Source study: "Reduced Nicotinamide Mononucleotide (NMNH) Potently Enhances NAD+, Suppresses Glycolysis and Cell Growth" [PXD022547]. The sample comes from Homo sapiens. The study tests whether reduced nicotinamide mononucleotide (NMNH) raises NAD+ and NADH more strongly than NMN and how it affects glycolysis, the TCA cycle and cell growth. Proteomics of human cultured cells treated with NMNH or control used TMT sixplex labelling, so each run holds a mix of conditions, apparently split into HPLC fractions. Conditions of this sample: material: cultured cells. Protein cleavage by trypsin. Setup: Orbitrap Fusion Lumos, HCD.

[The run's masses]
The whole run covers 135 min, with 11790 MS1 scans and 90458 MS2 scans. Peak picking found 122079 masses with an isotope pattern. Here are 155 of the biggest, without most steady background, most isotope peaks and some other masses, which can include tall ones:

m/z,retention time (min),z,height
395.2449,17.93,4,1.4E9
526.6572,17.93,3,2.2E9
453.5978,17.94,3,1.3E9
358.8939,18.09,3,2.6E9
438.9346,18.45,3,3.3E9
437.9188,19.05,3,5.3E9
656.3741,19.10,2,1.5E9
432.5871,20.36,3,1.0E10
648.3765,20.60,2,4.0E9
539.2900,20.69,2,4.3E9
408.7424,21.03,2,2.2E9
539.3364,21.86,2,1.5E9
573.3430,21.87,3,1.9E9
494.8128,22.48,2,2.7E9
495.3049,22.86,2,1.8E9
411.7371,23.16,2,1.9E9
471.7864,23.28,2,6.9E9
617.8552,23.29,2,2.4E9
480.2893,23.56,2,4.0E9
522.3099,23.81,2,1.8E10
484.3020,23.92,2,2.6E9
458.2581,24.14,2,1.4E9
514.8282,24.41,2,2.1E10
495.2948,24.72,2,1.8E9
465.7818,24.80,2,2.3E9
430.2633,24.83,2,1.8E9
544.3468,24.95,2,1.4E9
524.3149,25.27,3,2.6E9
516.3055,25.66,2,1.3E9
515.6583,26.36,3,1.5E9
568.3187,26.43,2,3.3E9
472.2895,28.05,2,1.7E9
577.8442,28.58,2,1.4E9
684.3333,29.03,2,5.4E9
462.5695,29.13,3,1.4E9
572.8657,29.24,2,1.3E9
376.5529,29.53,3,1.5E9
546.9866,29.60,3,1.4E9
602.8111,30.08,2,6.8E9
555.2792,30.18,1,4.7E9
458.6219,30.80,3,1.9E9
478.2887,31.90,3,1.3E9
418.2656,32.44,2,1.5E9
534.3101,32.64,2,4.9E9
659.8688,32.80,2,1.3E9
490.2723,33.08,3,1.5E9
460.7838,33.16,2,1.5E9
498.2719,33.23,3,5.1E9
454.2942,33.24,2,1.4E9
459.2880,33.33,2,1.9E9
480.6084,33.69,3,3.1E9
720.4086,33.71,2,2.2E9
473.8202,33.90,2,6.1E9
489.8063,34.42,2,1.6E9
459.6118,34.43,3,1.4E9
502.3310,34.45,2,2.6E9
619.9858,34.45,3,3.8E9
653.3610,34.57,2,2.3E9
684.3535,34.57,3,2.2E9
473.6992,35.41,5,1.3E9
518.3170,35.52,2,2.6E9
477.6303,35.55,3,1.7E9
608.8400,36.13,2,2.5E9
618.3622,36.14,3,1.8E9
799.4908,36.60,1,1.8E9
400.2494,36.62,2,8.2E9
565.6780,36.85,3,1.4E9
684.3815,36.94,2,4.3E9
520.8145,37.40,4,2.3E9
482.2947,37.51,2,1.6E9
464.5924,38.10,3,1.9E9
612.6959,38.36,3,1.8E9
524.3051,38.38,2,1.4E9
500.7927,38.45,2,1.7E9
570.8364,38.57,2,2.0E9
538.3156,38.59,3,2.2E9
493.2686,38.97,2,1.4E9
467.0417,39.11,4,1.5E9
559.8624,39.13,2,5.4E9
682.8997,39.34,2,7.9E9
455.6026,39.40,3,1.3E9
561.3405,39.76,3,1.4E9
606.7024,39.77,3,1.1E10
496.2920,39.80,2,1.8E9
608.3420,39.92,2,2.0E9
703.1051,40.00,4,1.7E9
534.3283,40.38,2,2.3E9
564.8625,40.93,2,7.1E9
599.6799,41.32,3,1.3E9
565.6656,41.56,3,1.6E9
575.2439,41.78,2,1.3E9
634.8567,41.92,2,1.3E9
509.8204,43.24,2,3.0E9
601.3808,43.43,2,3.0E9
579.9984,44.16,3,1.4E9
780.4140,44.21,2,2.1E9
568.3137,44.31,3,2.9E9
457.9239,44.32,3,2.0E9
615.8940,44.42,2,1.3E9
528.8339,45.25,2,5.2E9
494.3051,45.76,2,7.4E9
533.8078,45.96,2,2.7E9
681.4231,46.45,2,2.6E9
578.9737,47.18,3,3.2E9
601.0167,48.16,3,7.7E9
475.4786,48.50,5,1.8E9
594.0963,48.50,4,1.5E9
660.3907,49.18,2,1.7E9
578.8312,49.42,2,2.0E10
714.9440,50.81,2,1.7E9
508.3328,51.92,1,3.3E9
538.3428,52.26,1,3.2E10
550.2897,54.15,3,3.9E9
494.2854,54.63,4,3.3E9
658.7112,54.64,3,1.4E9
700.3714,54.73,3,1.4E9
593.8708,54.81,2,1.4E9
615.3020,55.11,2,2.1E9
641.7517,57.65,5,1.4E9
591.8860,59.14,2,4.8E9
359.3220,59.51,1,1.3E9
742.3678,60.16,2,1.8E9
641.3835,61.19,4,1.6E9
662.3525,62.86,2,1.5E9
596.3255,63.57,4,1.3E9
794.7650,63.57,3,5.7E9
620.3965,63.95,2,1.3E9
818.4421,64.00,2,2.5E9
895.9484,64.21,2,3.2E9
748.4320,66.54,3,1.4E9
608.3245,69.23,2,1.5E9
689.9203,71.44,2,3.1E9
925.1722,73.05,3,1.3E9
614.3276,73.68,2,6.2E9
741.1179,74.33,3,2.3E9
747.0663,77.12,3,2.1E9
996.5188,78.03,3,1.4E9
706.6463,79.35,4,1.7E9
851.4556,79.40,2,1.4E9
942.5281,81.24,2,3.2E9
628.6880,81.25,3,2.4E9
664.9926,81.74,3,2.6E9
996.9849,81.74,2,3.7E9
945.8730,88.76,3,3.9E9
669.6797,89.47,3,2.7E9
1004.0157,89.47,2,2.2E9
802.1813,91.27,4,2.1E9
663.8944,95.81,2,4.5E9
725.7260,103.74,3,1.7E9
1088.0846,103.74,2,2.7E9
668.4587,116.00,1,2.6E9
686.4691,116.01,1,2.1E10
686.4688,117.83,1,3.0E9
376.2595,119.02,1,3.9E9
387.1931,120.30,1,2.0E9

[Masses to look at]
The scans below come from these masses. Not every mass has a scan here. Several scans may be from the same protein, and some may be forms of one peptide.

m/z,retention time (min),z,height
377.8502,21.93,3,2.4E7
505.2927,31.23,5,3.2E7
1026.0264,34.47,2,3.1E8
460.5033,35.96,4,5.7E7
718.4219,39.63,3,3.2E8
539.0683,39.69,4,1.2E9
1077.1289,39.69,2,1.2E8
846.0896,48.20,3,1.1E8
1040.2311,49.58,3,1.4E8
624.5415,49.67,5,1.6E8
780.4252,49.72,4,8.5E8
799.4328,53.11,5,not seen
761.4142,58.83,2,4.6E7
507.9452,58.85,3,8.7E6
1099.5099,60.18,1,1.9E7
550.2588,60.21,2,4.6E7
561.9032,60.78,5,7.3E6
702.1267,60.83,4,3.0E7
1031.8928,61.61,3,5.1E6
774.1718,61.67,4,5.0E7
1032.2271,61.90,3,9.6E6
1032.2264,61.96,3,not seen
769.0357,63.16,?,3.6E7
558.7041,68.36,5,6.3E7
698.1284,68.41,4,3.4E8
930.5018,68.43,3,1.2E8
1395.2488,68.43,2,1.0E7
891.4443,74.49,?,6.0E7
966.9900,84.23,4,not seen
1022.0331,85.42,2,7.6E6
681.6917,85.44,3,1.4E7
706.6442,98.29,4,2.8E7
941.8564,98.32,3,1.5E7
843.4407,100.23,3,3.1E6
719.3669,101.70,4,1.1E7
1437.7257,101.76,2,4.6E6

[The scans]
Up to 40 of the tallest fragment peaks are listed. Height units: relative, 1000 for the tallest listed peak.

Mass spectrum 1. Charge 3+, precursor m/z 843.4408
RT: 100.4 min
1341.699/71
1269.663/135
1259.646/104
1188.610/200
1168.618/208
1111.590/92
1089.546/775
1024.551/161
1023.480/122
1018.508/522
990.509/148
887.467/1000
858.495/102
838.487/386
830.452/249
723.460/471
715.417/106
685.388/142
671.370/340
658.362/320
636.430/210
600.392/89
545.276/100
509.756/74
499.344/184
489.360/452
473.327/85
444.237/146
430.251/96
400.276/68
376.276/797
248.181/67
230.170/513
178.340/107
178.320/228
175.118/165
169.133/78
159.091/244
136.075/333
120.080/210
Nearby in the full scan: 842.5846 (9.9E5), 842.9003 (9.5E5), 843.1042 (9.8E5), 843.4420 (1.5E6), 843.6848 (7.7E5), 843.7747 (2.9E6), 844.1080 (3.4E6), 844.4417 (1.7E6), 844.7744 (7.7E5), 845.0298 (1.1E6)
Annotated peaks: 887.467 = b7, 376.276 = y1, 1089.546 = b9, 1018.508 = b8, 230.170 = tag ion, 723.460 = y4, 489.360 = y2, 838.487 = y5, 830.452 = b6, 159.091 = immonium W, 636.430 = y3, 120.080 = immonium F, 1168.618 = y8, 1188.610 = b10, 499.344 = b3, 990.509 = a8, 1269.663 = y9, 715.417 = b5, 1259.646 = b11, 1111.590 = y7, 600.392 = b4, 400.276 = b2
Sequences that fit:
#1 [TMT6plex]-LGVTDDGMAVATGSWDSFLK[TMT6plex], secure, 99%

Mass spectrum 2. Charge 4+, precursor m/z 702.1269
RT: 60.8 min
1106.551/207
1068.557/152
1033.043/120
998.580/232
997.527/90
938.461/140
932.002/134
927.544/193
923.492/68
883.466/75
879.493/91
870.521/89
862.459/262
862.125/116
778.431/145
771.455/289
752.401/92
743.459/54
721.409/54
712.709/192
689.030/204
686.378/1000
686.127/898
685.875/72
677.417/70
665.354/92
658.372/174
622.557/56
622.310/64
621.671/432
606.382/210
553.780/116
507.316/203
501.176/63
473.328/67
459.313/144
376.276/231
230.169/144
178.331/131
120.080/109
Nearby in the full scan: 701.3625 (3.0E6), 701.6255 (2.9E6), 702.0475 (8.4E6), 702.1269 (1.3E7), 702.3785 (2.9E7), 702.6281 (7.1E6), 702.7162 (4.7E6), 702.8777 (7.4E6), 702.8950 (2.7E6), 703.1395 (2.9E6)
Annotated peaks: 686.378 = prec-CH4SO++++ iso1, 686.127 = prec-CH4SO++++, 621.671 = b12+++, 376.276 = y1, 606.382 = y3-CH4SO, 689.030 = b14+++, 712.709 = b15+++, 1068.557 = b15++, 459.313 = y2-CH4SO, 230.169 = tag ion, 932.002 = b12++, 1033.043 = b14++, 120.080 = immonium F, 665.354 = b13+++, 879.493 = y6-CH4SO, 997.527 = b13++, 677.417 = y4-CH4SO, 923.492 = b12-NH3++
Sequences that fit:
#1 [TMT6plex]-AK[TMT6plex]LAEQAERYEDMAAFM[Oxidation]K[TMT6plex], favoured, 75%
#2 [TMT6plex]-AK[TMT6plex]LAEQAERYEDM[Oxidation]AAFMK[TMT6plex], outside chance, 10%
The doubt is over which residue is modified.

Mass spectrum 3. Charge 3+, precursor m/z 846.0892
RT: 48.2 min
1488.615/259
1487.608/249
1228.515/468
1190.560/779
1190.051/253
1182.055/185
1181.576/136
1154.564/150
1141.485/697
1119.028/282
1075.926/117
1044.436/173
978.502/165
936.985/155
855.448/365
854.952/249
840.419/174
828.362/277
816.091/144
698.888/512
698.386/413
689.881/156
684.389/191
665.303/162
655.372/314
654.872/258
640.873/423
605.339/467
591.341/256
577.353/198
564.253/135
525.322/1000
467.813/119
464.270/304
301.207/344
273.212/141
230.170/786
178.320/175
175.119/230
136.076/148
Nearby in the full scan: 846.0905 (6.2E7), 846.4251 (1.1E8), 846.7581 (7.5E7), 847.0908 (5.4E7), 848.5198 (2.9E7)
Annotated peaks: 525.322 = b5++, 230.170 = tag ion, 1141.485 = y10, 698.888 = b8++ iso1, 1228.515 = y11, 605.339 = b6++, 698.386 = b8++, 855.448 = b11++ iso1, 301.207 = b1, 655.372 = b7++ iso1, 464.270 = b2, 828.362 = y7, 1488.615 = y13 iso1, 654.872 = b7++, 1487.608 = y13, 854.952 = b11++, 175.119 = y1, 577.353 = b3, 840.419 = prec-NH3+++, 1044.436 = y9, 978.502 = b13-NH3++, 665.303 = y6, 689.881 = b8-NH3++, 136.076 = immonium Y, 273.212 = a1, 1181.576 = b17++, 564.253 = y5, 467.813 = b4++
Sequences that fit:
#1 [TMT6plex]-AYIK[TMT6plex]DC[Carbamidomethyl]VSPSEYTAAC[Carbamidomethyl]SR, secure, 99%

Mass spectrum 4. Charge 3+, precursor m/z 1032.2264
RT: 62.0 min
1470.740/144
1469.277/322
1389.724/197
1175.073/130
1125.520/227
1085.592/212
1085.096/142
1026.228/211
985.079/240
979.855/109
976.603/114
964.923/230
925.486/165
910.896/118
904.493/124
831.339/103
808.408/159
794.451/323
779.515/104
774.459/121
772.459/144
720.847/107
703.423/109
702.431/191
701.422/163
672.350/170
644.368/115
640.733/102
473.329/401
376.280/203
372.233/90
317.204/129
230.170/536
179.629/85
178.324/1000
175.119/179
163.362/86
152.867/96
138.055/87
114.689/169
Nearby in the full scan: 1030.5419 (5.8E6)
Annotated peaks: 230.170 = tag ion, 794.451 = y7, 985.079 = y13++, 1125.520 = b8, 1085.592 = b13++ iso1, 1026.228 = prec-NH3+++, 175.119 = y1, 925.486 = y8, 808.408 = b5, 1085.096 = b13++, 317.204 = b1
Sequences that fit:
#1 [TMT6plex]-SAYQEAMDISK[TMT6plex]K[TMT6plex]EMPPTNPIR via the M+1 peak, probable, 85%

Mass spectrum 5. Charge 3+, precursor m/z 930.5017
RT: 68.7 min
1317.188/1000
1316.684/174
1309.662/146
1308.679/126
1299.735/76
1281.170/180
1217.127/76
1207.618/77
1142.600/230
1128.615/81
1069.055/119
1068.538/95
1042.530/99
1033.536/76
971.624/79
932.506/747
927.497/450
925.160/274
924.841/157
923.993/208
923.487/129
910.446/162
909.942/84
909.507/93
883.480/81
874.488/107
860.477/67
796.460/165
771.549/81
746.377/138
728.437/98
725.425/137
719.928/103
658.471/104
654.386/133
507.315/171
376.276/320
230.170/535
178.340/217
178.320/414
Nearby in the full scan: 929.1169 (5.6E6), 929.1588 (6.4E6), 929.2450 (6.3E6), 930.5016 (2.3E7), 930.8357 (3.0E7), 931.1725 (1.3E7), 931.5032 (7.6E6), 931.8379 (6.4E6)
Annotated peaks: 230.170 = tag ion, 927.497 = y6, 376.276 = y1, 923.993 = b12-NH3++ iso1, 507.315 = y2, 796.460 = y5, 910.446 = y13++ iso1, 725.425 = y4, 654.386 = y3, 923.487 = b12-NH3++, 874.488 = b11++, 658.471 = b2, 719.928 = b9-NH3++, 1042.530 = y7, 728.437 = b9++, 909.942 = y13++, 771.549 = b3, 971.624 = b5, 1207.618 = b17++
Sequences that fit:
#1 [TMT6plex]-AK[TMT6plex]LAEQAERYEDMAAFMK[TMT6plex], secure, 99%

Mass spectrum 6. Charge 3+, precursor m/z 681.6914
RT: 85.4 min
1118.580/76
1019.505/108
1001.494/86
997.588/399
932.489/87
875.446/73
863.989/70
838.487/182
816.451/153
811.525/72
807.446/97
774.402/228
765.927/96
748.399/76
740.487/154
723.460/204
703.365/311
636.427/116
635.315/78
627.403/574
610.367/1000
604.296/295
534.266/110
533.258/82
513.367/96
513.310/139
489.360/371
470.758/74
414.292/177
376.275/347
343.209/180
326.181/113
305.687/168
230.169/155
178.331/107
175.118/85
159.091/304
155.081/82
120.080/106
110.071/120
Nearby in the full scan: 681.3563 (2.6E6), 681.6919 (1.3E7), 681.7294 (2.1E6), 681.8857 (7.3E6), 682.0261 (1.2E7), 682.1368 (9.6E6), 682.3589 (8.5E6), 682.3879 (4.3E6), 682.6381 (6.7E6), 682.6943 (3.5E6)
Against scan 1, this peptide measures about 485.25 Da lighter. Shared peaks include that scan's y1, y2, y3, y4 and y5. Moved by the same mass: scan 1's b8 to 533.258 (b3 here), b9 to 604.296 (b4 here), b10 to 703.365 (b5 here), b11 to 774.402 (b6 here).
Annotated peaks: 489.360 = y2, 376.275 = y1, 703.365 = b5, 159.091 = immonium W, 604.296 = b4, 774.402 = b6, 723.460 = y4, 838.487 = y5, 230.169 = tag ion, 636.427 = y3, 1019.505 = b9, 120.080 = immonium F, 1001.494 = b9-H2O, 533.258 = b3, 875.446 = b7
Sequences that fit:
#1 [TMT6plex]-DGMAVATGSWDSFLK[TMT6plex], secure, 99%

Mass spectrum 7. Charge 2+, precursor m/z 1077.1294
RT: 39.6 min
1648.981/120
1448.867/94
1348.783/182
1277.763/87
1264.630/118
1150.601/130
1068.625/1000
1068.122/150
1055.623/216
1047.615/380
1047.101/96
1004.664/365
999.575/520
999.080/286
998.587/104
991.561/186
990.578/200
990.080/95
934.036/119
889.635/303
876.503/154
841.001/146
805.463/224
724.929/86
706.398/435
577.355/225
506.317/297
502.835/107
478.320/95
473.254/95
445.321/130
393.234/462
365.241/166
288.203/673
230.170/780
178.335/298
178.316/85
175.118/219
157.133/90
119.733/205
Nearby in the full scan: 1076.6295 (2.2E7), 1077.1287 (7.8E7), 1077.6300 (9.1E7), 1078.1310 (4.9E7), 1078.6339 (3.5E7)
Annotated peaks: 1068.625 = prec-NH3++, 230.170 = tag ion, 393.234 = b1, 706.398 = b4, 1004.664 = y4, 889.635 = y3, 506.317 = b2, 577.355 = b3, 805.463 = b5, 175.118 = y1, 990.578 = b12++ iso1, 1348.783 = y8, 365.241 = a1, 876.503 = b6, 1068.122 = prec-H2O++, 1264.630 = b10, 478.320 = a2, 990.080 = b12++, 1277.763 = y7
Sequences that fit:
#1 [TMT6plex]-YLAEVATGDDK[TMT6plex]K[TMT6plex]R, secure, 99%

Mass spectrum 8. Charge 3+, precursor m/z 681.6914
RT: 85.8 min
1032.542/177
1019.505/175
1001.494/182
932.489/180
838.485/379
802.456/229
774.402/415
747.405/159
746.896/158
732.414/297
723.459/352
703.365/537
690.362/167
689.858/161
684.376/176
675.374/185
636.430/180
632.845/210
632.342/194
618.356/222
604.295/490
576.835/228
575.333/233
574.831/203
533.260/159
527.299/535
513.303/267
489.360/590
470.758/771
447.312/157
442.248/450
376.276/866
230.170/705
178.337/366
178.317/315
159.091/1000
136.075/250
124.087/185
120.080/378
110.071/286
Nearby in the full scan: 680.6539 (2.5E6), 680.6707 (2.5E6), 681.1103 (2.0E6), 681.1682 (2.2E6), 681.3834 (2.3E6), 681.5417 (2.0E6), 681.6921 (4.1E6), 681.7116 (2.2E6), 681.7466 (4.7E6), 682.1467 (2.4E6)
Same precursor as scan 6 and at about the same time. Recurring here: scan 6's b5, b6, b9, y1, y2, y3, y4 and y5.
Annotated peaks: 159.091 = immonium W, 376.276 = y1, 230.170 = tag ion, 489.360 = y2, 703.365 = b5, 604.295 = b4, 774.402 = b6, 838.485 = y5, 120.080 = immonium F, 723.459 = y4, 675.374 = a5, 1001.494 = b9-H2O, 636.430 = y3, 1019.505 = b9, 533.260 = b3, 747.405 = y12-H2O++ iso1, 746.896 = y12-H2O++
Sequences that fit:
#1 [TMT6plex]-DGMAVATGSWDSFLK[TMT6plex], secure, 99%

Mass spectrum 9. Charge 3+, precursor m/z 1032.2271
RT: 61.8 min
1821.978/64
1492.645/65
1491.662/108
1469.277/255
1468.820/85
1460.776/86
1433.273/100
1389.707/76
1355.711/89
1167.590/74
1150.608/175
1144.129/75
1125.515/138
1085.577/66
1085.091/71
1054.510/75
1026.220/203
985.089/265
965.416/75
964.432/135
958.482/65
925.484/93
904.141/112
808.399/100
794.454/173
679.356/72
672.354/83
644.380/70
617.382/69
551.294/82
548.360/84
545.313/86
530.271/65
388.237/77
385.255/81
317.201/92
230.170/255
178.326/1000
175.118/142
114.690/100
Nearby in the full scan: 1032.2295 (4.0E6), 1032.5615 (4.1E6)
Annotated peaks: 985.089 = y13++, 230.170 = tag ion, 1026.220 = prec-NH3+++, 1150.608 = b14++, 794.454 = y7, 175.118 = y1, 1125.515 = b8, 808.399 = b5, 925.484 = y8, 317.201 = b1, 551.294 = b3, 385.255 = y3, 388.237 = b2, 679.356 = b4, 1085.091 = b13++
Sequences that fit:
#1 [TMT6plex]-SAYQEAMDISK[TMT6plex]K[TMT6plex]EMPPTNPIR via the M+1 peak, secure, 99%

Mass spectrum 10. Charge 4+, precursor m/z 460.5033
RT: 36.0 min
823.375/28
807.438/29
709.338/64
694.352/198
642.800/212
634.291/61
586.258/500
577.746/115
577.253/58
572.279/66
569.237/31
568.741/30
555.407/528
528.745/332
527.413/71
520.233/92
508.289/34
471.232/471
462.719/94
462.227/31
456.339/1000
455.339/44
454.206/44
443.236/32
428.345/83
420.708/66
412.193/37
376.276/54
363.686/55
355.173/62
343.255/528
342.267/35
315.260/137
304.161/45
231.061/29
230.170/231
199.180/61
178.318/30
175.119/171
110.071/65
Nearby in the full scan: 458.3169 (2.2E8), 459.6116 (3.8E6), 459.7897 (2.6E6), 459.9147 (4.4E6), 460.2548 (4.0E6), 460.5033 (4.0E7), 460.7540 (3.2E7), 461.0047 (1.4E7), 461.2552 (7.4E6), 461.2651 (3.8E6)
Annotated peaks: 456.339 = b2, 343.255 = b1, 555.407 = b3, 586.258 = y9++, 471.232 = y7++, 528.745 = y8++, 230.170 = tag ion, 642.800 = y10++, 175.119 = y1, 315.260 = a1, 577.746 = y9-NH3++, 462.719 = y7-NH3++, 520.233 = y8-NH3++, 428.345 = a2, 527.413 = a3, 420.708 = y6++, 572.279 = y4-NH3, 110.071 = immonium H, 709.338 = y5-NH3, 355.173 = y5-NH3++, 634.291 = y10-NH3++, 577.253 = y9-H2O++, 363.686 = y5++, 304.161 = y2, 412.193 = y6-NH3++, 443.236 = y3-NH3, 462.227 = y7-H2O++, 231.061 = DD internal, 823.375 = y6-NH3
Sequences that fit:
#1 [TMT6plex]-ILVLDDTNHERER, secure, 99%

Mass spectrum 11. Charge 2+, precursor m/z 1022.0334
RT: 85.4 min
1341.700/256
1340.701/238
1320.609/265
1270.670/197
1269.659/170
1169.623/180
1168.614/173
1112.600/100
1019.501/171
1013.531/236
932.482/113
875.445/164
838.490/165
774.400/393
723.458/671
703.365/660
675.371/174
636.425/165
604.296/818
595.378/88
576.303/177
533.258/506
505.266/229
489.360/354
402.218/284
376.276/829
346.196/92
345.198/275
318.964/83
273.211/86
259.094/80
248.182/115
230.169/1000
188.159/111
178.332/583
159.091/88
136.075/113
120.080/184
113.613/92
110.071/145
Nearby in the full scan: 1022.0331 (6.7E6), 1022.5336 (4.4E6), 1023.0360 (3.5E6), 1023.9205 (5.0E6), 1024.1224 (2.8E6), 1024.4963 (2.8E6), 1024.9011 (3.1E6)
Same neutral mass as scan 6, at another charge and at about the same time. The peaks in common include scan 6's b6, b7, b9, y1, y2, y3, y4 and y5.
Annotated peaks: 230.169 = tag ion, 376.276 = y1, 604.296 = b4, 723.458 = y4, 703.365 = b5, 533.258 = b3, 774.400 = b6, 489.360 = y2, 402.218 = b2, 345.198 = b1, 1320.609 = b11, 1341.700 = y10 iso1, 1340.701 = y10, 1013.531 = prec-NH3++, 505.266 = a3, 1270.670 = y9 iso1, 120.080 = immonium F, 1169.623 = y8 iso1, 576.303 = y8-NH3++, 675.371 = a5, 1168.614 = y8, 1019.501 = b9, 1269.659 = y9, 636.425 = y3, 838.490 = y5, 875.445 = b7, 932.482 = b8, 159.091 = immonium W
Sequences that fit:
#1 [TMT6plex]-DGMAVATGSWDSFLK[TMT6plex], secure, 99%

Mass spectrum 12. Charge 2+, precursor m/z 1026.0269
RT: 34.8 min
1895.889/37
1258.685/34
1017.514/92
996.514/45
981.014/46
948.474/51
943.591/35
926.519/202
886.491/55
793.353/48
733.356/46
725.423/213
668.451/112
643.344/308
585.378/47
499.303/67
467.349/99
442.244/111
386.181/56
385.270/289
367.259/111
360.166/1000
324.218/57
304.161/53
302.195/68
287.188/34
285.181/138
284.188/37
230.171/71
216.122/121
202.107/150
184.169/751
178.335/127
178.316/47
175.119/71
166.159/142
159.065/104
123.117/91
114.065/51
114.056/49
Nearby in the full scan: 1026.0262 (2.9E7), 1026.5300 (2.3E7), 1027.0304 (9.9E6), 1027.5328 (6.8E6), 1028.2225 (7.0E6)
Annotated peaks: 1017.514 = prec-NH3++, 230.171 = tag ion, 175.119 = y1, 304.161 = y2, 793.353 = y6, 733.356 = y10++, 943.591 = b5, 287.188 = b1, 1258.685 = b8
Sequences that fit:
#1 [TMT6plex]-GAVEK[TMT6plex]GEELSC[Carbamidomethyl]EER, probable, 90%

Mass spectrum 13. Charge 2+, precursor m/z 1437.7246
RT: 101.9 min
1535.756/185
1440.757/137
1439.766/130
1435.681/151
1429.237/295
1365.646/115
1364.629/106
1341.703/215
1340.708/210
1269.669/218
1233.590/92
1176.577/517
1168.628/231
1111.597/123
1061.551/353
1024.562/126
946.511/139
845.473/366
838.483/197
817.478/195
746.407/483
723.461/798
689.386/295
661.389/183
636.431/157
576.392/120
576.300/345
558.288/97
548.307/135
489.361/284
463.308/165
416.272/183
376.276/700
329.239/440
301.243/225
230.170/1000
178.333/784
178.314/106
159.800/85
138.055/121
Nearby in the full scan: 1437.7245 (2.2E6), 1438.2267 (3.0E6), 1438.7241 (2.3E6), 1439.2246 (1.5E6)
Compared with scan 1, the neutral mass is about 346.13 Da heavier. Shared peaks include that scan's y1, y2, y3, y4, y5, y7, y8 and y9. Moved by the same mass: scan 1's b2 to 746.407 (b5 here), b3 to 845.473 (b6 here), b4 to 946.511 (b7 here), b5 to 1061.551 (b8 here), b6 to 1176.577 (b9 here).
Annotated peaks: 230.170 = tag ion, 723.461 = y4, 376.276 = y1, 1176.577 = b9, 746.407 = b5, 329.239 = b1, 845.473 = b6, 1061.551 = b8, 576.300 = b3, 689.386 = b4, 489.361 = y2, 1168.628 = y8, 301.243 = a1, 1269.669 = y9, 1341.703 = y10 iso1, 1340.708 = y10, 838.483 = y5, 817.478 = a6, 661.389 = a4, 416.272 = b2, 636.431 = y3, 1435.681 = b12, 946.511 = b7, 548.307 = a3, 1439.766 = y11, 1024.562 = y6, 1111.597 = y7, 1364.629 = b11, 558.288 = b3-H2O, 1233.590 = b10
Sequences that fit:
#1 [TMT6plex]-VSC[Carbamidomethyl]LGVTDDGMAVATGSWDSFLK[TMT6plex], secure, 99%

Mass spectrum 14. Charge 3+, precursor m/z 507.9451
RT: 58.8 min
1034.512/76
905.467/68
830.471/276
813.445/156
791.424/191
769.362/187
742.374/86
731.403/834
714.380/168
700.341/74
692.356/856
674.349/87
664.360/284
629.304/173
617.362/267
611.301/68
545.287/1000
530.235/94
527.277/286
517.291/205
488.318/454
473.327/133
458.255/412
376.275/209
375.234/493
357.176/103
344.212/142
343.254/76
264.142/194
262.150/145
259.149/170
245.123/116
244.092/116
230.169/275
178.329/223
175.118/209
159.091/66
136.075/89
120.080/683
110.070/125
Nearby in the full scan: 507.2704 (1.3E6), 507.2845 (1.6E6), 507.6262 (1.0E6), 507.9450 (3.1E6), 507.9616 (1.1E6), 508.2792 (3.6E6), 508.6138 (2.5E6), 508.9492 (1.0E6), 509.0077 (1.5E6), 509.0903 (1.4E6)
Annotated peaks: 545.287 = b3, 692.356 = b4, 731.403 = y6, 120.080 = immonium F, 375.234 = y3, 488.318 = y4, 458.255 = b2, 527.277 = b3-H2O, 664.360 = a4, 830.471 = y7, 230.169 = tag ion, 617.362 = y5, 175.118 = y1, 517.291 = a3, 791.424 = b5, 714.380 = y6-NH3, 813.445 = y7-NH3, 262.150 = y2, 344.212 = b1, 244.092 = NE internal, 245.123 = y2-NH3, 357.176 = NEI internal, 674.349 = b4-H2O, 1034.512 = b7, 905.467 = b6
Sequences that fit:
#1 [TMT6plex]-NNSFVNEIISR, secure, 99%

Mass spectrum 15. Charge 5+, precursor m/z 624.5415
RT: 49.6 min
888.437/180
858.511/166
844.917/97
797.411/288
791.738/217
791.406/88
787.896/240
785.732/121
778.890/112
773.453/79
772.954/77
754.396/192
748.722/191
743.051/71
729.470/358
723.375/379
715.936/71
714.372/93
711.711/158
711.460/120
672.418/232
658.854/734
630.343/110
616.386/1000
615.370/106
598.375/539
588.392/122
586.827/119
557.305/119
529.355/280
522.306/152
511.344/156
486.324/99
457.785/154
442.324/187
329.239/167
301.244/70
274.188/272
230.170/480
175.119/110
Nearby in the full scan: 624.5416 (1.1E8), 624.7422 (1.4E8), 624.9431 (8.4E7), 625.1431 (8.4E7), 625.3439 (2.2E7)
Annotated peaks: 616.386 = b4, 658.854 = y10++, 598.375 = b4-H2O, 230.170 = tag ion, 723.375 = y11++, 729.470 = b5, 797.411 = y17+++, 529.355 = b3, 274.188 = y2, 787.896 = y12++, 672.418 = b8++, 754.396 = y16+++, 442.324 = b2, 888.437 = y14++, 329.239 = b1, 858.511 = b6, 711.711 = y15+++, 511.344 = b3-H2O, 457.785 = y6++, 522.306 = y7++, 588.392 = a4, 711.460 = b5-H2O, 557.305 = y5, 586.827 = y8++, 778.890 = y12-H2O++, 175.119 = y1, 630.343 = y9++, 615.370 = EQK[TMT6plex] internal, 486.324 = QK[TMT6plex] internal, 844.917 = y13++, 714.372 = y11-H2O++, 773.453 = b10++ iso1, 772.954 = b10++, 715.936 = b9++, 301.244 = a1
Sequences that fit:
#1 [TMT6plex]-VLSSIEQK[TMT6plex]SNEEGSEEK[TMT6plex]GPEVR, secure, 99%

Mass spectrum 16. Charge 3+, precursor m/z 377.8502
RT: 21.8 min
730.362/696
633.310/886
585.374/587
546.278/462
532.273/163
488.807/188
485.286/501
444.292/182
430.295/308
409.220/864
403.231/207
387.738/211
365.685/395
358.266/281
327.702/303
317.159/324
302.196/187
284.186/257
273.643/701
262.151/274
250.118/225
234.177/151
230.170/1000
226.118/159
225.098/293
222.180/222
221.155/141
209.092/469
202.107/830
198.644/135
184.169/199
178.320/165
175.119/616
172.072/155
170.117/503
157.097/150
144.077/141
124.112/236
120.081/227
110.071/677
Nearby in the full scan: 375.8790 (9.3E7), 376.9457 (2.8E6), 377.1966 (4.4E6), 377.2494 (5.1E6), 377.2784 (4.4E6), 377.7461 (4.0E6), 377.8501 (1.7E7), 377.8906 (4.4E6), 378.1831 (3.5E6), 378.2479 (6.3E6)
Annotated peaks: none made
Sequences that fit: no reliable match

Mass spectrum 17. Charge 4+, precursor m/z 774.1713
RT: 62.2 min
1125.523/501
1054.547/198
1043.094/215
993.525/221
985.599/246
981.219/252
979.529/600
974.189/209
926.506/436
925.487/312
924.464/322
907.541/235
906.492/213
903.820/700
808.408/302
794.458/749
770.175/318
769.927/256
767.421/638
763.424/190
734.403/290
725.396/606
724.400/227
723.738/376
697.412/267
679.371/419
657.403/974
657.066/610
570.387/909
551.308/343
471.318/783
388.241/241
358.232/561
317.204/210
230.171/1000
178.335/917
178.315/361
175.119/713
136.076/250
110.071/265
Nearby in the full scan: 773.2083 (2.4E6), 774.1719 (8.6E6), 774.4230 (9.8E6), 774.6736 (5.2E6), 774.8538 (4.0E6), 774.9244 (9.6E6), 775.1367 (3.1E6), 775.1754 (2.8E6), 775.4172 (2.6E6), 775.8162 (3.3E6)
Annotated peaks: 230.171 = tag ion, 657.403 = y13+++ iso1, 794.458 = y7, 175.119 = y1, 903.820 = b18+++, 767.421 = b14+++, 657.066 = y13+++, 1125.523 = b8, 926.506 = y20+++, 679.371 = b4, 723.738 = b13+++, 551.308 = b3, 770.175 = prec-NH3++++ iso1, 925.487 = y8, 808.408 = b5, 697.412 = y6, 769.927 = prec-NH3++++, 136.076 = immonium Y, 388.241 = b2, 317.204 = b1, 1054.547 = y9
Sequences that fit:
#1 [TMT6plex]-SAYQEAMDISK[TMT6plex]K[TMT6plex]EMPPTNPIR, secure, 99%

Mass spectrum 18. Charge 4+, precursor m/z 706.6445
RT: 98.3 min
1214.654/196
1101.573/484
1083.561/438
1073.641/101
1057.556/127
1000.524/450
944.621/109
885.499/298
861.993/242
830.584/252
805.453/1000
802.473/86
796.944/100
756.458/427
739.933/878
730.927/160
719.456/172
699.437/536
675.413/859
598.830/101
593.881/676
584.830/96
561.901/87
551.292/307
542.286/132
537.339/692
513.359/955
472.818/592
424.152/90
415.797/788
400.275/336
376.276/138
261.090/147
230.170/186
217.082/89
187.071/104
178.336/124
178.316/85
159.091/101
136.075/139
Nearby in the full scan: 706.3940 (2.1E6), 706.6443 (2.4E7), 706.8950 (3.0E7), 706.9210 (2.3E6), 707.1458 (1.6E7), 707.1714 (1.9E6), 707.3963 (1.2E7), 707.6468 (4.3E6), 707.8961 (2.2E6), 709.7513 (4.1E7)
Annotated peaks: 805.453 = y9++, 513.359 = b3, 739.933 = y8++, 675.413 = y7++, 415.797 = y3++, 537.339 = y5++, 593.881 = y6++, 472.818 = y4++, 699.437 = b4, 1101.573 = b8, 1000.524 = b7, 1083.561 = b8-H2O, 756.458 = b5, 400.275 = b2, 885.499 = b6, 830.584 = y3, 861.993 = y10++, 1214.654 = b9, 230.170 = tag ion, 730.927 = y8-H2O++, 261.090 = ME internal, 136.075 = immonium Y, 376.276 = y1, 944.621 = y4, 187.071 = GE internal, 159.091 = immonium W, 796.944 = y9-NH3++, 424.152 = MEY internal, 217.082 = DT internal
Sequences that fit:
#1 [TMT6plex]-GIIWGEDTLMEYLENPK[TMT6plex]K[TMT6plex], secure, 99%

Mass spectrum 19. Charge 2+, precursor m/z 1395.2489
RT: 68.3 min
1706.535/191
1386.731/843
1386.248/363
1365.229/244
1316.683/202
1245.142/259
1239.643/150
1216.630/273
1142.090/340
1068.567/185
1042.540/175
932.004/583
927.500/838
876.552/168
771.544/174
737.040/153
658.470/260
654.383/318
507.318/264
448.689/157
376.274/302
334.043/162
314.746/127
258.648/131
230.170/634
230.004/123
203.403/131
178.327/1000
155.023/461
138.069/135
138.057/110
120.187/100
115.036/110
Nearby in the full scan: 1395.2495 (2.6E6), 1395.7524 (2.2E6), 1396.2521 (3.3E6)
The same neutral mass as scan 5, in a different charge state and at about the same time. Shared peaks include that scan's b2, b3, y1, y2, y3, y6 and y7.
Annotated peaks: 1386.731 = prec-NH3++, 927.500 = y6, 230.170 = tag ion, 932.004 = b12++, 1386.248 = prec-H2O++, 1142.090 = b16++, 654.383 = y3, 376.274 = y1, 507.318 = y2, 658.470 = b2, 1245.142 = y17++, 1068.567 = b15++, 1042.540 = y7, 771.544 = b3
Sequences that fit:
#1 [TMT6plex]-AK[TMT6plex]LAEQAERYEDMAAFMK[TMT6plex], probable, 90%

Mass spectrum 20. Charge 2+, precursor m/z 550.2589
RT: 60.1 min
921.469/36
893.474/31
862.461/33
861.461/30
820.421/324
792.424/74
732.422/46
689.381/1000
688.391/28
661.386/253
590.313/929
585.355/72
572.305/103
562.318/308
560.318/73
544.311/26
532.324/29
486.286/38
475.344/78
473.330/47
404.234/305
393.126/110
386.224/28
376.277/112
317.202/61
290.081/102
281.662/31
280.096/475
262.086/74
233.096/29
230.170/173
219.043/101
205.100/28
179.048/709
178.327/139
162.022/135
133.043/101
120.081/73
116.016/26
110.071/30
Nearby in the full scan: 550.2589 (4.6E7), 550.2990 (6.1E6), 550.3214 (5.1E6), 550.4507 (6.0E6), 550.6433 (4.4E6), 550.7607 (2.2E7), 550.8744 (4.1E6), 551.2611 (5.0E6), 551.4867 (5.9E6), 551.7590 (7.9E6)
Annotated peaks: 689.381 = b4, 590.313 = b3, 179.048 = y1, 280.096 = y2, 820.421 = b5, 562.318 = a3, 404.234 = b2, 661.386 = a4, 230.170 = tag ion, 393.126 = y3-H2O, 572.305 = b3-H2O, 133.043 = immonium C(cam), 792.424 = a5, 262.086 = y2-H2O, 317.202 = b1, 921.469 = b6, 893.474 = a6, 233.096 = MT internal, 386.224 = b2-H2O, 205.100 = MT-CO internal
Sequences that fit:
#1 [TMT6plex]-SSWVMTC[Carbamidomethyl], secure, 99%

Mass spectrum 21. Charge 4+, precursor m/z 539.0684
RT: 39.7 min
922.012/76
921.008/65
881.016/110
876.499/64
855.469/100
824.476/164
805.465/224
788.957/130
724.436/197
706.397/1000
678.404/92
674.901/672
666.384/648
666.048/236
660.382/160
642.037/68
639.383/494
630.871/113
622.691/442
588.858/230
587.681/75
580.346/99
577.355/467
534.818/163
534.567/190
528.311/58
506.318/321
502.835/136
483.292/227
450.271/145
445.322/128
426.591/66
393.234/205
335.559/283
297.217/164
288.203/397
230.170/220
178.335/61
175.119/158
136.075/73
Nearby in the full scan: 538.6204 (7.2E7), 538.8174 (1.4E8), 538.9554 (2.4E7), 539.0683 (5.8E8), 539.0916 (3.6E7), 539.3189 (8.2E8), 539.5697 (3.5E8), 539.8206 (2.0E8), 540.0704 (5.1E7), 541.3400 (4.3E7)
Same neutral mass as scan 7, at another charge and at about the same time. Recurring here: scan 7's b1, b2, b3, b4, b5, b6 and y1.
Annotated peaks: 706.397 = b4, 674.901 = y8++, 666.384 = y8-NH3++, 639.383 = y7++, 577.355 = b3, 506.318 = b2, 335.559 = y4+++, 588.858 = y6++, 483.292 = y9+++, 805.465 = b5, 230.170 = tag ion, 393.234 = b1, 724.436 = y9++, 534.567 = prec-H2O++++, 824.476 = y11++, 297.217 = y3+++, 534.818 = prec-NH3++++, 660.382 = b12+++, 175.119 = y1, 450.271 = y8+++, 502.835 = y4++, 788.957 = y10++, 445.322 = y3++, 630.871 = y7-NH3++, 881.016 = y12++, 580.346 = y6-NH3++, 678.404 = a4, 587.681 = y12+++, 136.075 = immonium Y, 426.591 = y7+++, 876.499 = b6
Sequences that fit:
#1 [TMT6plex]-YLAEVATGDDK[TMT6plex]K[TMT6plex]R, secure, 99%

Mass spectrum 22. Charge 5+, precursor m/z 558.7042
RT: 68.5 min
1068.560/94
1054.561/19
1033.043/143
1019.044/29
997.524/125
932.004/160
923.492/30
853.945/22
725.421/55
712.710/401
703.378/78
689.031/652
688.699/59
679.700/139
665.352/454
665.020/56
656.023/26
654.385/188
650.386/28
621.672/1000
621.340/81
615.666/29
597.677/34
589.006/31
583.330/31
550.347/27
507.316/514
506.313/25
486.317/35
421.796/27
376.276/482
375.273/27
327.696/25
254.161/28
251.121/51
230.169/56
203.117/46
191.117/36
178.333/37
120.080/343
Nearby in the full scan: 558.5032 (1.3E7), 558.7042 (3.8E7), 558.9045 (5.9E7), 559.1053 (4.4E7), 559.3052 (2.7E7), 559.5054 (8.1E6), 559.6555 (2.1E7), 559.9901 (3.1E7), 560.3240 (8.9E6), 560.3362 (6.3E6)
The same neutral mass as scan 5, in a different charge state and at about the same time. Shared peaks include that scan's y1, y2, y3 and y4.
Annotated peaks: 621.672 = b12+++, 689.031 = b14+++, 507.316 = y2, 376.276 = y1, 665.352 = b13+++, 712.710 = b15+++, 120.080 = immonium F, 654.385 = y3, 932.004 = b12++, 1033.043 = b14++, 997.524 = b13++, 1068.560 = b15++, 230.169 = tag ion, 725.421 = y4, 486.317 = b5++, 583.330 = b11+++, 923.492 = b12-NH3++, 254.161 = y2++, 650.386 = b8++, 550.347 = b6++, 421.796 = b4++, 327.696 = y3++
Sequences that fit:
#1 [TMT6plex]-AK[TMT6plex]LAEQAERYEDMAAFMK[TMT6plex], secure, 99%

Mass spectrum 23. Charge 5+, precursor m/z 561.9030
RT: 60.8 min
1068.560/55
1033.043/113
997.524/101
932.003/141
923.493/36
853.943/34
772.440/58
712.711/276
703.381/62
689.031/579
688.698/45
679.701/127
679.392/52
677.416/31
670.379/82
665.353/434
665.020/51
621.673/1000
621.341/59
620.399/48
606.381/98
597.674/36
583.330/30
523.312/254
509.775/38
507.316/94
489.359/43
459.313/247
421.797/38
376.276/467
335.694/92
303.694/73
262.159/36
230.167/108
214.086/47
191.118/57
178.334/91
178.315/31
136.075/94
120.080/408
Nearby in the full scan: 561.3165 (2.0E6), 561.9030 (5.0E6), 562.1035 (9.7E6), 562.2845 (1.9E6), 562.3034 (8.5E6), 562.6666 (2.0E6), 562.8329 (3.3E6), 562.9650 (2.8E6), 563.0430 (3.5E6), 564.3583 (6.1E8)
Against scan 22, this peptide measures about 15.99 Da heavier. Shared peaks include that scan's b12+++, b13++, b13+++, b14++, b14+++, b15++, b15+++ and y1. Moved by the same mass, divided by the ion's charge: that scan's y2 to 523.312, y2++ to 262.159, y3 to 670.379, y3++ to 335.694.
Annotated peaks: 621.673 = b12+++, 689.031 = b14+++, 376.276 = y1, 665.353 = b13+++, 120.080 = immonium F, 712.711 = b15+++, 523.312 = y2, 459.313 = y2-CH4SO, 932.003 = b12++, 1033.043 = b14++, 997.524 = b13++, 606.381 = y3-CH4SO, 136.075 = immonium Y, 335.694 = y3++, 670.379 = y3, 303.694 = y3-CH4SO++, 1068.560 = b15++, 421.797 = b4++, 262.159 = y2++, 923.493 = b12-NH3++, 677.416 = y4-CH4SO, 583.330 = b11+++
Sequences that fit:
#1 [TMT6plex]-AK[TMT6plex]LAEQAERYEDMAAFM[Oxidation]K[TMT6plex], probable, 90%

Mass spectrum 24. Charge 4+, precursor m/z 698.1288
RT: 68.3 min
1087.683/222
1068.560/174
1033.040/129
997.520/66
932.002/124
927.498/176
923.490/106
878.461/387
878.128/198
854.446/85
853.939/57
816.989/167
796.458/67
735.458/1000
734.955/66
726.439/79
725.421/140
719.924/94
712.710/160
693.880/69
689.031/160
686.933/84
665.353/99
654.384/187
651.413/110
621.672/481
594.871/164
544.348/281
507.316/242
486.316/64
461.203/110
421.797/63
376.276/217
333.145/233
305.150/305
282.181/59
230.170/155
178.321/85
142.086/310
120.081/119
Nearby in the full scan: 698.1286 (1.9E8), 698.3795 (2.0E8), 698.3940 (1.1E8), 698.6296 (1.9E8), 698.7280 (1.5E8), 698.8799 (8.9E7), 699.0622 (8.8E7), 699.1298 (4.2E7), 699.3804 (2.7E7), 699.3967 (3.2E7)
Same neutral mass as scan 22, at another charge and at about the same time. Shared peaks include scan 22's b14++, b14+++, b15++, b15+++, y1, y2, y3 and y4.
Annotated peaks: 621.672 = b12+++, 507.316 = y2, 376.276 = y1, 654.384 = y3, 927.498 = y6, 1068.560 = b15++, 712.710 = b15+++, 689.031 = b14+++, 230.170 = tag ion, 725.421 = y4, 1033.040 = b14++, 932.002 = b12++, 120.081 = immonium F, 923.490 = b12-NH3++, 665.353 = b13+++, 719.924 = b9-NH3++, 796.458 = y5, 997.520 = b13++, 486.316 = b5++, 421.797 = b4++
Sequences that fit:
#1 [TMT6plex]-AK[TMT6plex]LAEQAERYEDMAAFMK[TMT6plex], probable, 90%

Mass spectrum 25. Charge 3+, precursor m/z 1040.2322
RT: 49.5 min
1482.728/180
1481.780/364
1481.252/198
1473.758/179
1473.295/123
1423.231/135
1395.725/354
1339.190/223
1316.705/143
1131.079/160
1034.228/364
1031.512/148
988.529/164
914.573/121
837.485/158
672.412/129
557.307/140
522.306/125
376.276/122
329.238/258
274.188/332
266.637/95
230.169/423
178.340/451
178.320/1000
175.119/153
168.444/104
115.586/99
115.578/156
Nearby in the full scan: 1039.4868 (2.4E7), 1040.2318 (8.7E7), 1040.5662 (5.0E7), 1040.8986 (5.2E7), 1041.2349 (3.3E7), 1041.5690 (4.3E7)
The same neutral mass as scan 15, at another charge and at about the same time. Shared peaks include that scan's b1, b8++, y1, y2, y5 and y7++.
Annotated peaks: 230.169 = tag ion, 1034.228 = prec-H2O+++, 1395.725 = y21++, 274.188 = y2, 329.238 = b1, 1339.190 = y20++, 1131.079 = y16++, 837.485 = b11++, 175.119 = y1, 1316.705 = y10, 557.307 = y5, 1423.231 = b20++, 672.412 = b8++, 522.306 = y7++, 914.573 = y6
Sequences that fit:
#1 [TMT6plex]-VLSSIEQK[TMT6plex]SNEEGSEEK[TMT6plex]GPEVR, secure, 99%

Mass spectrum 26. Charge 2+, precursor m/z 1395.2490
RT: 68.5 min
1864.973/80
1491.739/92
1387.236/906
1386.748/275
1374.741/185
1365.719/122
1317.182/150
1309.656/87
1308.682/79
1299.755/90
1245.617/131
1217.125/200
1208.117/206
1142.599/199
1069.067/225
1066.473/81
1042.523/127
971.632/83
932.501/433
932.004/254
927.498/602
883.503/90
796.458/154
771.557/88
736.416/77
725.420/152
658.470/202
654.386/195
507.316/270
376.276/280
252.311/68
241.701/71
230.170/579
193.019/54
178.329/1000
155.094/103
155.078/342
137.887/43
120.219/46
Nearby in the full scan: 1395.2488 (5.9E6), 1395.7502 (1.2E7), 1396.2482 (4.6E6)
Same neutral mass as scan 5, at another charge and at about the same time. Shared peaks include scan 5's b5, y1, y2, y3, y4, y5, y6 and y7.
Annotated peaks: 927.498 = y6, 230.170 = tag ion, 932.501 = b12++ iso1, 376.276 = y1, 1386.748 = prec-NH3++, 507.316 = y2, 932.004 = b12++, 658.470 = b2, 654.386 = y3, 796.458 = y5, 725.420 = y4, 1042.523 = y7, 1299.755 = b8, 771.557 = b3, 971.632 = b5
Sequences that fit:
#1 [TMT6plex]-AK[TMT6plex]LAEQAERYEDMAAFMK[TMT6plex], secure, 99%

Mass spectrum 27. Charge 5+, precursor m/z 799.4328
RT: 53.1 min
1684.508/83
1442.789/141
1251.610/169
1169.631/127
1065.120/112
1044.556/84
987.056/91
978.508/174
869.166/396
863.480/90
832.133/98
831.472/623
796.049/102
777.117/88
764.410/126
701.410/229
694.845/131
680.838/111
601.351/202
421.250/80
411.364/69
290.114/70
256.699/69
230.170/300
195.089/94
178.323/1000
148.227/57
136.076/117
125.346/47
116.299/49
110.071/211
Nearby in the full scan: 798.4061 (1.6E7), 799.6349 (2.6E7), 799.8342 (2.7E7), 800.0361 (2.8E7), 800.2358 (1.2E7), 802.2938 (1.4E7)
Annotated peaks: 831.472 = y17+++, 869.166 = y18+++, 230.170 = tag ion, 701.410 = y4, 110.071 = immonium H, 601.351 = b4, 978.508 = b7, 1251.610 = b10, 694.845 = b11++, 764.410 = b5, 136.076 = immonium Y, 1065.120 = y14++, 195.089 = GH internal, 863.480 = b6, 777.117 = y16+++
Sequences that fit:
#1 [Acetyl]-SGGK[TMT6plex]YVDSEGHLYTVPIREQGNIYK[TMT6plex]PNNK[TMT6plex], probable, 90%

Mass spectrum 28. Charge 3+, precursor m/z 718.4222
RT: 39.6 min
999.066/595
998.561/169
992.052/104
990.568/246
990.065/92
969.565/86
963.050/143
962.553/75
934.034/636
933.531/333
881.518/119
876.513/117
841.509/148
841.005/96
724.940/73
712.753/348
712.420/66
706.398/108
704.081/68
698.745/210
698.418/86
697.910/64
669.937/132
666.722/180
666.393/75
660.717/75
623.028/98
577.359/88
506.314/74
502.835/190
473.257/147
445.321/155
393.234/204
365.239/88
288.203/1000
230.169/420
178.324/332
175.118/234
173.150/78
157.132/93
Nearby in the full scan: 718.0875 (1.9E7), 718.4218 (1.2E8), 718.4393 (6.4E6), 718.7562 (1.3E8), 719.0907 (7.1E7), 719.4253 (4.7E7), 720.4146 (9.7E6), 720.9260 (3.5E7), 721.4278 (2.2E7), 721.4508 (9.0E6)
Same neutral mass as scan 21, in a different charge state and at about the same time. Shared peaks include scan 21's b1, b2, b3, b4, b6, y1, y3++ and y4++.
Annotated peaks: 230.169 = tag ion, 712.753 = prec-NH3+++, 175.118 = y1, 393.234 = b1, 502.835 = y4++, 445.321 = y3++, 876.513 = b6, 706.398 = b4, 990.065 = b12++, 365.239 = a1, 577.359 = b3, 666.393 = y8-NH3++, 506.314 = b2, 712.420 = prec-H2O+++
Sequences that fit:
#1 [TMT6plex]-YLAEVATGDDK[TMT6plex]K[TMT6plex]R, secure, 99%

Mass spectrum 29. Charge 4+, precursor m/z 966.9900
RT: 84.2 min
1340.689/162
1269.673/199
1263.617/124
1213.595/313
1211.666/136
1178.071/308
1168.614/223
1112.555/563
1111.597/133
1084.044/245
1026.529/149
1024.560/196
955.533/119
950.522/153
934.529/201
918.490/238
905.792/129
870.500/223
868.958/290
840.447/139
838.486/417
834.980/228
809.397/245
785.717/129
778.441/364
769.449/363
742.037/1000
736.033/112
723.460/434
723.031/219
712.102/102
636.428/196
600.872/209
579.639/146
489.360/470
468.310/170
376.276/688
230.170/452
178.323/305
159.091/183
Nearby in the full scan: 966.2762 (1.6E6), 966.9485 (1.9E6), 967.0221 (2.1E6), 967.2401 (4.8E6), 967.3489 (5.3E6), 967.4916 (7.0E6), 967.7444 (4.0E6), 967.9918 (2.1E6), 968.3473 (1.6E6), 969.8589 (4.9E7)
Against scan 13, this peptide measures about 990.50 Da heavier. Shared peaks include that scan's y2, y3, y4, y5, y6, y7, y8 and y9.
Annotated peaks: 742.037 = b20+++, 376.276 = y1, 1112.555 = b20++, 489.360 = y2, 230.170 = tag ion, 723.460 = y4, 838.486 = y5, 1213.595 = b22++, 1178.071 = b21++, 868.958 = b15++, 809.397 = b22+++, 1084.044 = b19++, 918.490 = b16++, 1168.614 = y8, 723.031 = b19+++, 1269.673 = y9, 636.428 = y3, 1024.560 = y6, 159.091 = immonium W, 950.522 = b8, 1026.529 = b18++, 579.639 = b15+++, 840.447 = b14++, 1111.597 = y7, 785.717 = b21+++
Sequences that fit:
#1 [TMT6plex]-AGVLAGHDNRVSC[Carbamidomethyl]LGVTDDGMAVATGSWDSFLK[TMT6plex], secure, 99%

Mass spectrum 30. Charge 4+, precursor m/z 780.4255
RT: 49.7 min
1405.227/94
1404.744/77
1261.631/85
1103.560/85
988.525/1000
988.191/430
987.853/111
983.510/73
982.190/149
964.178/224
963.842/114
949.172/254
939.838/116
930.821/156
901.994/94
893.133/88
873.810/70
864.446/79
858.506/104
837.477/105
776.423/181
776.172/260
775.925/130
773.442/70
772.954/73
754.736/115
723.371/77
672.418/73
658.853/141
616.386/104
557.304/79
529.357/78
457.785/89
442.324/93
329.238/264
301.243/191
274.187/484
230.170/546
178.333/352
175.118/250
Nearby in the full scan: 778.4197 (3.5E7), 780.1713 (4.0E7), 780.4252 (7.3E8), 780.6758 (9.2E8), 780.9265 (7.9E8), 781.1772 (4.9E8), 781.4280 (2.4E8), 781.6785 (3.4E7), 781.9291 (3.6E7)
Same neutral mass as scan 15, at another charge and at about the same time. Shared peaks include scan 15's b8++, b10++, y1, y2, y5, y6++, y10++ and y11++.
Annotated peaks: 230.170 = tag ion, 274.187 = y2, 329.238 = b1, 776.172 = prec-NH3++++, 949.172 = b20+++, 175.118 = y1, 301.243 = a1, 776.423 = prec-NH3++++ iso1, 930.821 = y21+++, 982.190 = b21+++, 658.853 = y10++, 775.925 = prec-H2O++++, 837.477 = b11++, 858.506 = b6, 616.386 = b4, 901.994 = b12++, 442.324 = b2, 457.785 = y6++, 893.133 = y20+++, 557.304 = y5, 529.357 = b3, 723.371 = y11++, 772.954 = b10++, 672.418 = b8++, 873.810 = b18+++
Sequences that fit:
#1 [TMT6plex]-VLSSIEQK[TMT6plex]SNEEGSEEK[TMT6plex]GPEVR, secure, 99%

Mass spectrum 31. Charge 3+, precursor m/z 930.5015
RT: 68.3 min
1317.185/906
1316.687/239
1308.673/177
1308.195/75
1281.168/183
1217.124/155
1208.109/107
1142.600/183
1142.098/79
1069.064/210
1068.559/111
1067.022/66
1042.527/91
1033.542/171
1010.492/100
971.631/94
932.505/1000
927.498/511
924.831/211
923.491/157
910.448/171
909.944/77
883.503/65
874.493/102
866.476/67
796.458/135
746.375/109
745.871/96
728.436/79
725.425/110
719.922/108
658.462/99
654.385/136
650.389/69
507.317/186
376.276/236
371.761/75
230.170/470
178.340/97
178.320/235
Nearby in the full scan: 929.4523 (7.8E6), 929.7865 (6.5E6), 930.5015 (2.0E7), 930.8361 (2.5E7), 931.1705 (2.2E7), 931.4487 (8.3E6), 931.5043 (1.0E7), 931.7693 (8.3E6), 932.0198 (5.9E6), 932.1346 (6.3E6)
The same neutral mass as scan 19, in a different charge state and at about the same time. The peaks in common include that scan's b2, b15++, b16++, y1, y2, y3, y6 and y7.
Annotated peaks: 927.498 = y6, 230.170 = tag ion, 376.276 = y1, 924.831 = prec-NH3+++, 1069.064 = b15++ iso1, 507.317 = y2, 1142.600 = b16++ iso1, 923.491 = b12-NH3++, 654.385 = y3, 796.458 = y5, 1068.559 = b15++, 725.425 = y4, 746.375 = y10++ iso1, 719.922 = b9-NH3++, 874.493 = b11++, 658.462 = b2, 745.871 = y10++, 971.631 = b5, 1042.527 = y7, 1142.098 = b16++, 728.436 = b9++, 909.944 = y13++, 650.389 = b8++
Sequences that fit:
#1 [TMT6plex]-AK[TMT6plex]LAEQAERYEDMAAFMK[TMT6plex], secure, 99%

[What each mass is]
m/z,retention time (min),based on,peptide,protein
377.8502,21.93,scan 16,unassigned,-
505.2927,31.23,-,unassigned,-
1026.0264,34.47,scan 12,[TMT6plex]-GAVEK[TMT6plex]GEELSC[Carbamidomethyl]EER,SFN
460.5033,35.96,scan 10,[TMT6plex]-ILVLDDTNHERER,CNP
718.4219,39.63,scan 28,[TMT6plex]-YLAEVATGDDK[TMT6plex]K[TMT6plex]R,SFN
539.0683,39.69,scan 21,[TMT6plex]-YLAEVATGDDK[TMT6plex]K[TMT6plex]R,SFN
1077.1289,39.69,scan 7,[TMT6plex]-YLAEVATGDDK[TMT6plex]K[TMT6plex]R,SFN
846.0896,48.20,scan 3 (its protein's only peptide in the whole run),[TMT6plex]-AYIK[TMT6plex]DC[Carbamidomethyl]VSPSEYTAAC[Carbamidomethyl]SR,VPS28 (rests on one peptide)
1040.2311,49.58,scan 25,[TMT6plex]-VLSSIEQK[TMT6plex]SNEEGSEEK[TMT6plex]GPEVR,SFN
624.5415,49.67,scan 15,[TMT6plex]-VLSSIEQK[TMT6plex]SNEEGSEEK[TMT6plex]GPEVR,SFN
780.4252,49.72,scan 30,[TMT6plex]-VLSSIEQK[TMT6plex]SNEEGSEEK[TMT6plex]GPEVR,SFN
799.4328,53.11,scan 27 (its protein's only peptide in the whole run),[Acetyl]-SGGK[TMT6plex]YVDSEGHLYTVPIREQGNIYK[TMT6plex]PNNK[TMT6plex],CAV1 (rests on one peptide)
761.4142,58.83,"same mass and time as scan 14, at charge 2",[TMT6plex]-NNSFVNEIISR,MSH2
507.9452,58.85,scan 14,[TMT6plex]-NNSFVNEIISR,MSH2
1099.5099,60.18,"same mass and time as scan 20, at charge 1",[TMT6plex]-SSWVMTC[Carbamidomethyl],GNB1 (or a close relative)
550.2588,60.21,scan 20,[TMT6plex]-SSWVMTC[Carbamidomethyl],GNB1 (or a close relative)
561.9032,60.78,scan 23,[TMT6plex]-AK[TMT6plex]LAEQAERYEDMAAFM[Oxidation]K[TMT6plex],SFN
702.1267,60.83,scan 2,[TMT6plex]-AK[TMT6plex]LAEQAERYEDMAAFM[Oxidation]K[TMT6plex] (site uncertain),SFN
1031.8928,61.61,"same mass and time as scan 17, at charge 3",[TMT6plex]-SAYQEAMDISK[TMT6plex]K[TMT6plex]EMPPTNPIR,SFN
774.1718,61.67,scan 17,[TMT6plex]-SAYQEAMDISK[TMT6plex]K[TMT6plex]EMPPTNPIR,SFN
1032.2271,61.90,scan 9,[TMT6plex]-SAYQEAMDISK[TMT6plex]K[TMT6plex]EMPPTNPIR via the M+1 peak,SFN
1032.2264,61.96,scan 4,[TMT6plex]-SAYQEAMDISK[TMT6plex]K[TMT6plex]EMPPTNPIR via the M+1 peak,SFN
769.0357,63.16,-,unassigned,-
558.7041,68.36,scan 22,[TMT6plex]-AK[TMT6plex]LAEQAERYEDMAAFMK[TMT6plex],SFN
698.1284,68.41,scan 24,[TMT6plex]-AK[TMT6plex]LAEQAERYEDMAAFMK[TMT6plex],SFN
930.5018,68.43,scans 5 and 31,[TMT6plex]-AK[TMT6plex]LAEQAERYEDMAAFMK[TMT6plex],SFN
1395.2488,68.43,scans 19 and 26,[TMT6plex]-AK[TMT6plex]LAEQAERYEDMAAFMK[TMT6plex],SFN
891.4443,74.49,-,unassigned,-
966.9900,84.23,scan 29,[TMT6plex]-AGVLAGHDNRVSC[Carbamidomethyl]LGVTDDGMAVATGSWDSFLK[TMT6plex],GNB1 (or a close relative)
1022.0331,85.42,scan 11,[TMT6plex]-DGMAVATGSWDSFLK[TMT6plex],GNB1 (or a close relative)
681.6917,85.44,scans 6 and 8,[TMT6plex]-DGMAVATGSWDSFLK[TMT6plex],GNB1 (or a close relative)
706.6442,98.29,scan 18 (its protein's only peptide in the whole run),[TMT6plex]-GIIWGEDTLMEYLENPK[TMT6plex]K[TMT6plex],CYCS (rests on one peptide)
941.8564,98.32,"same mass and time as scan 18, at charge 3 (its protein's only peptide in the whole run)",[TMT6plex]-GIIWGEDTLMEYLENPK[TMT6plex]K[TMT6plex],CYCS (rests on one peptide)
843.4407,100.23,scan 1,[TMT6plex]-LGVTDDGMAVATGSWDSFLK[TMT6plex],GNB1 (or a close relative)
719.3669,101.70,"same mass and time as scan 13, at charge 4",[TMT6plex]-VSC[Carbamidomethyl]LGVTDDGMAVATGSWDSFLK[TMT6plex],GNB1 (or a close relative)
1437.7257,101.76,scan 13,[TMT6plex]-VSC[Carbamidomethyl]LGVTDDGMAVATGSWDSFLK[TMT6plex],GNB1 (or a close relative)

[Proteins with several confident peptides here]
- Scans 1, 6, 8, 11, 13, 20 and 29: 5 peptides of Guanine nucleotide-binding protein G(I)/G(S)/G(T) subunit beta-1 (GNB1, P62873). These scans cover residues 97-103 and 305-337 of its 340 residues. Each could also come from a close relative.
- Scans 2, 4, 5, 7, 9, 12, 15, 17, 19, 21, 22, 23, 24, 25, 26, 28, 30 and 31: 5 peptides of 14-3-3 protein sigma (SFN, P31947). These scans cover residues 10-41, 61-82, 130-142 and 149-169 of its 248 residues.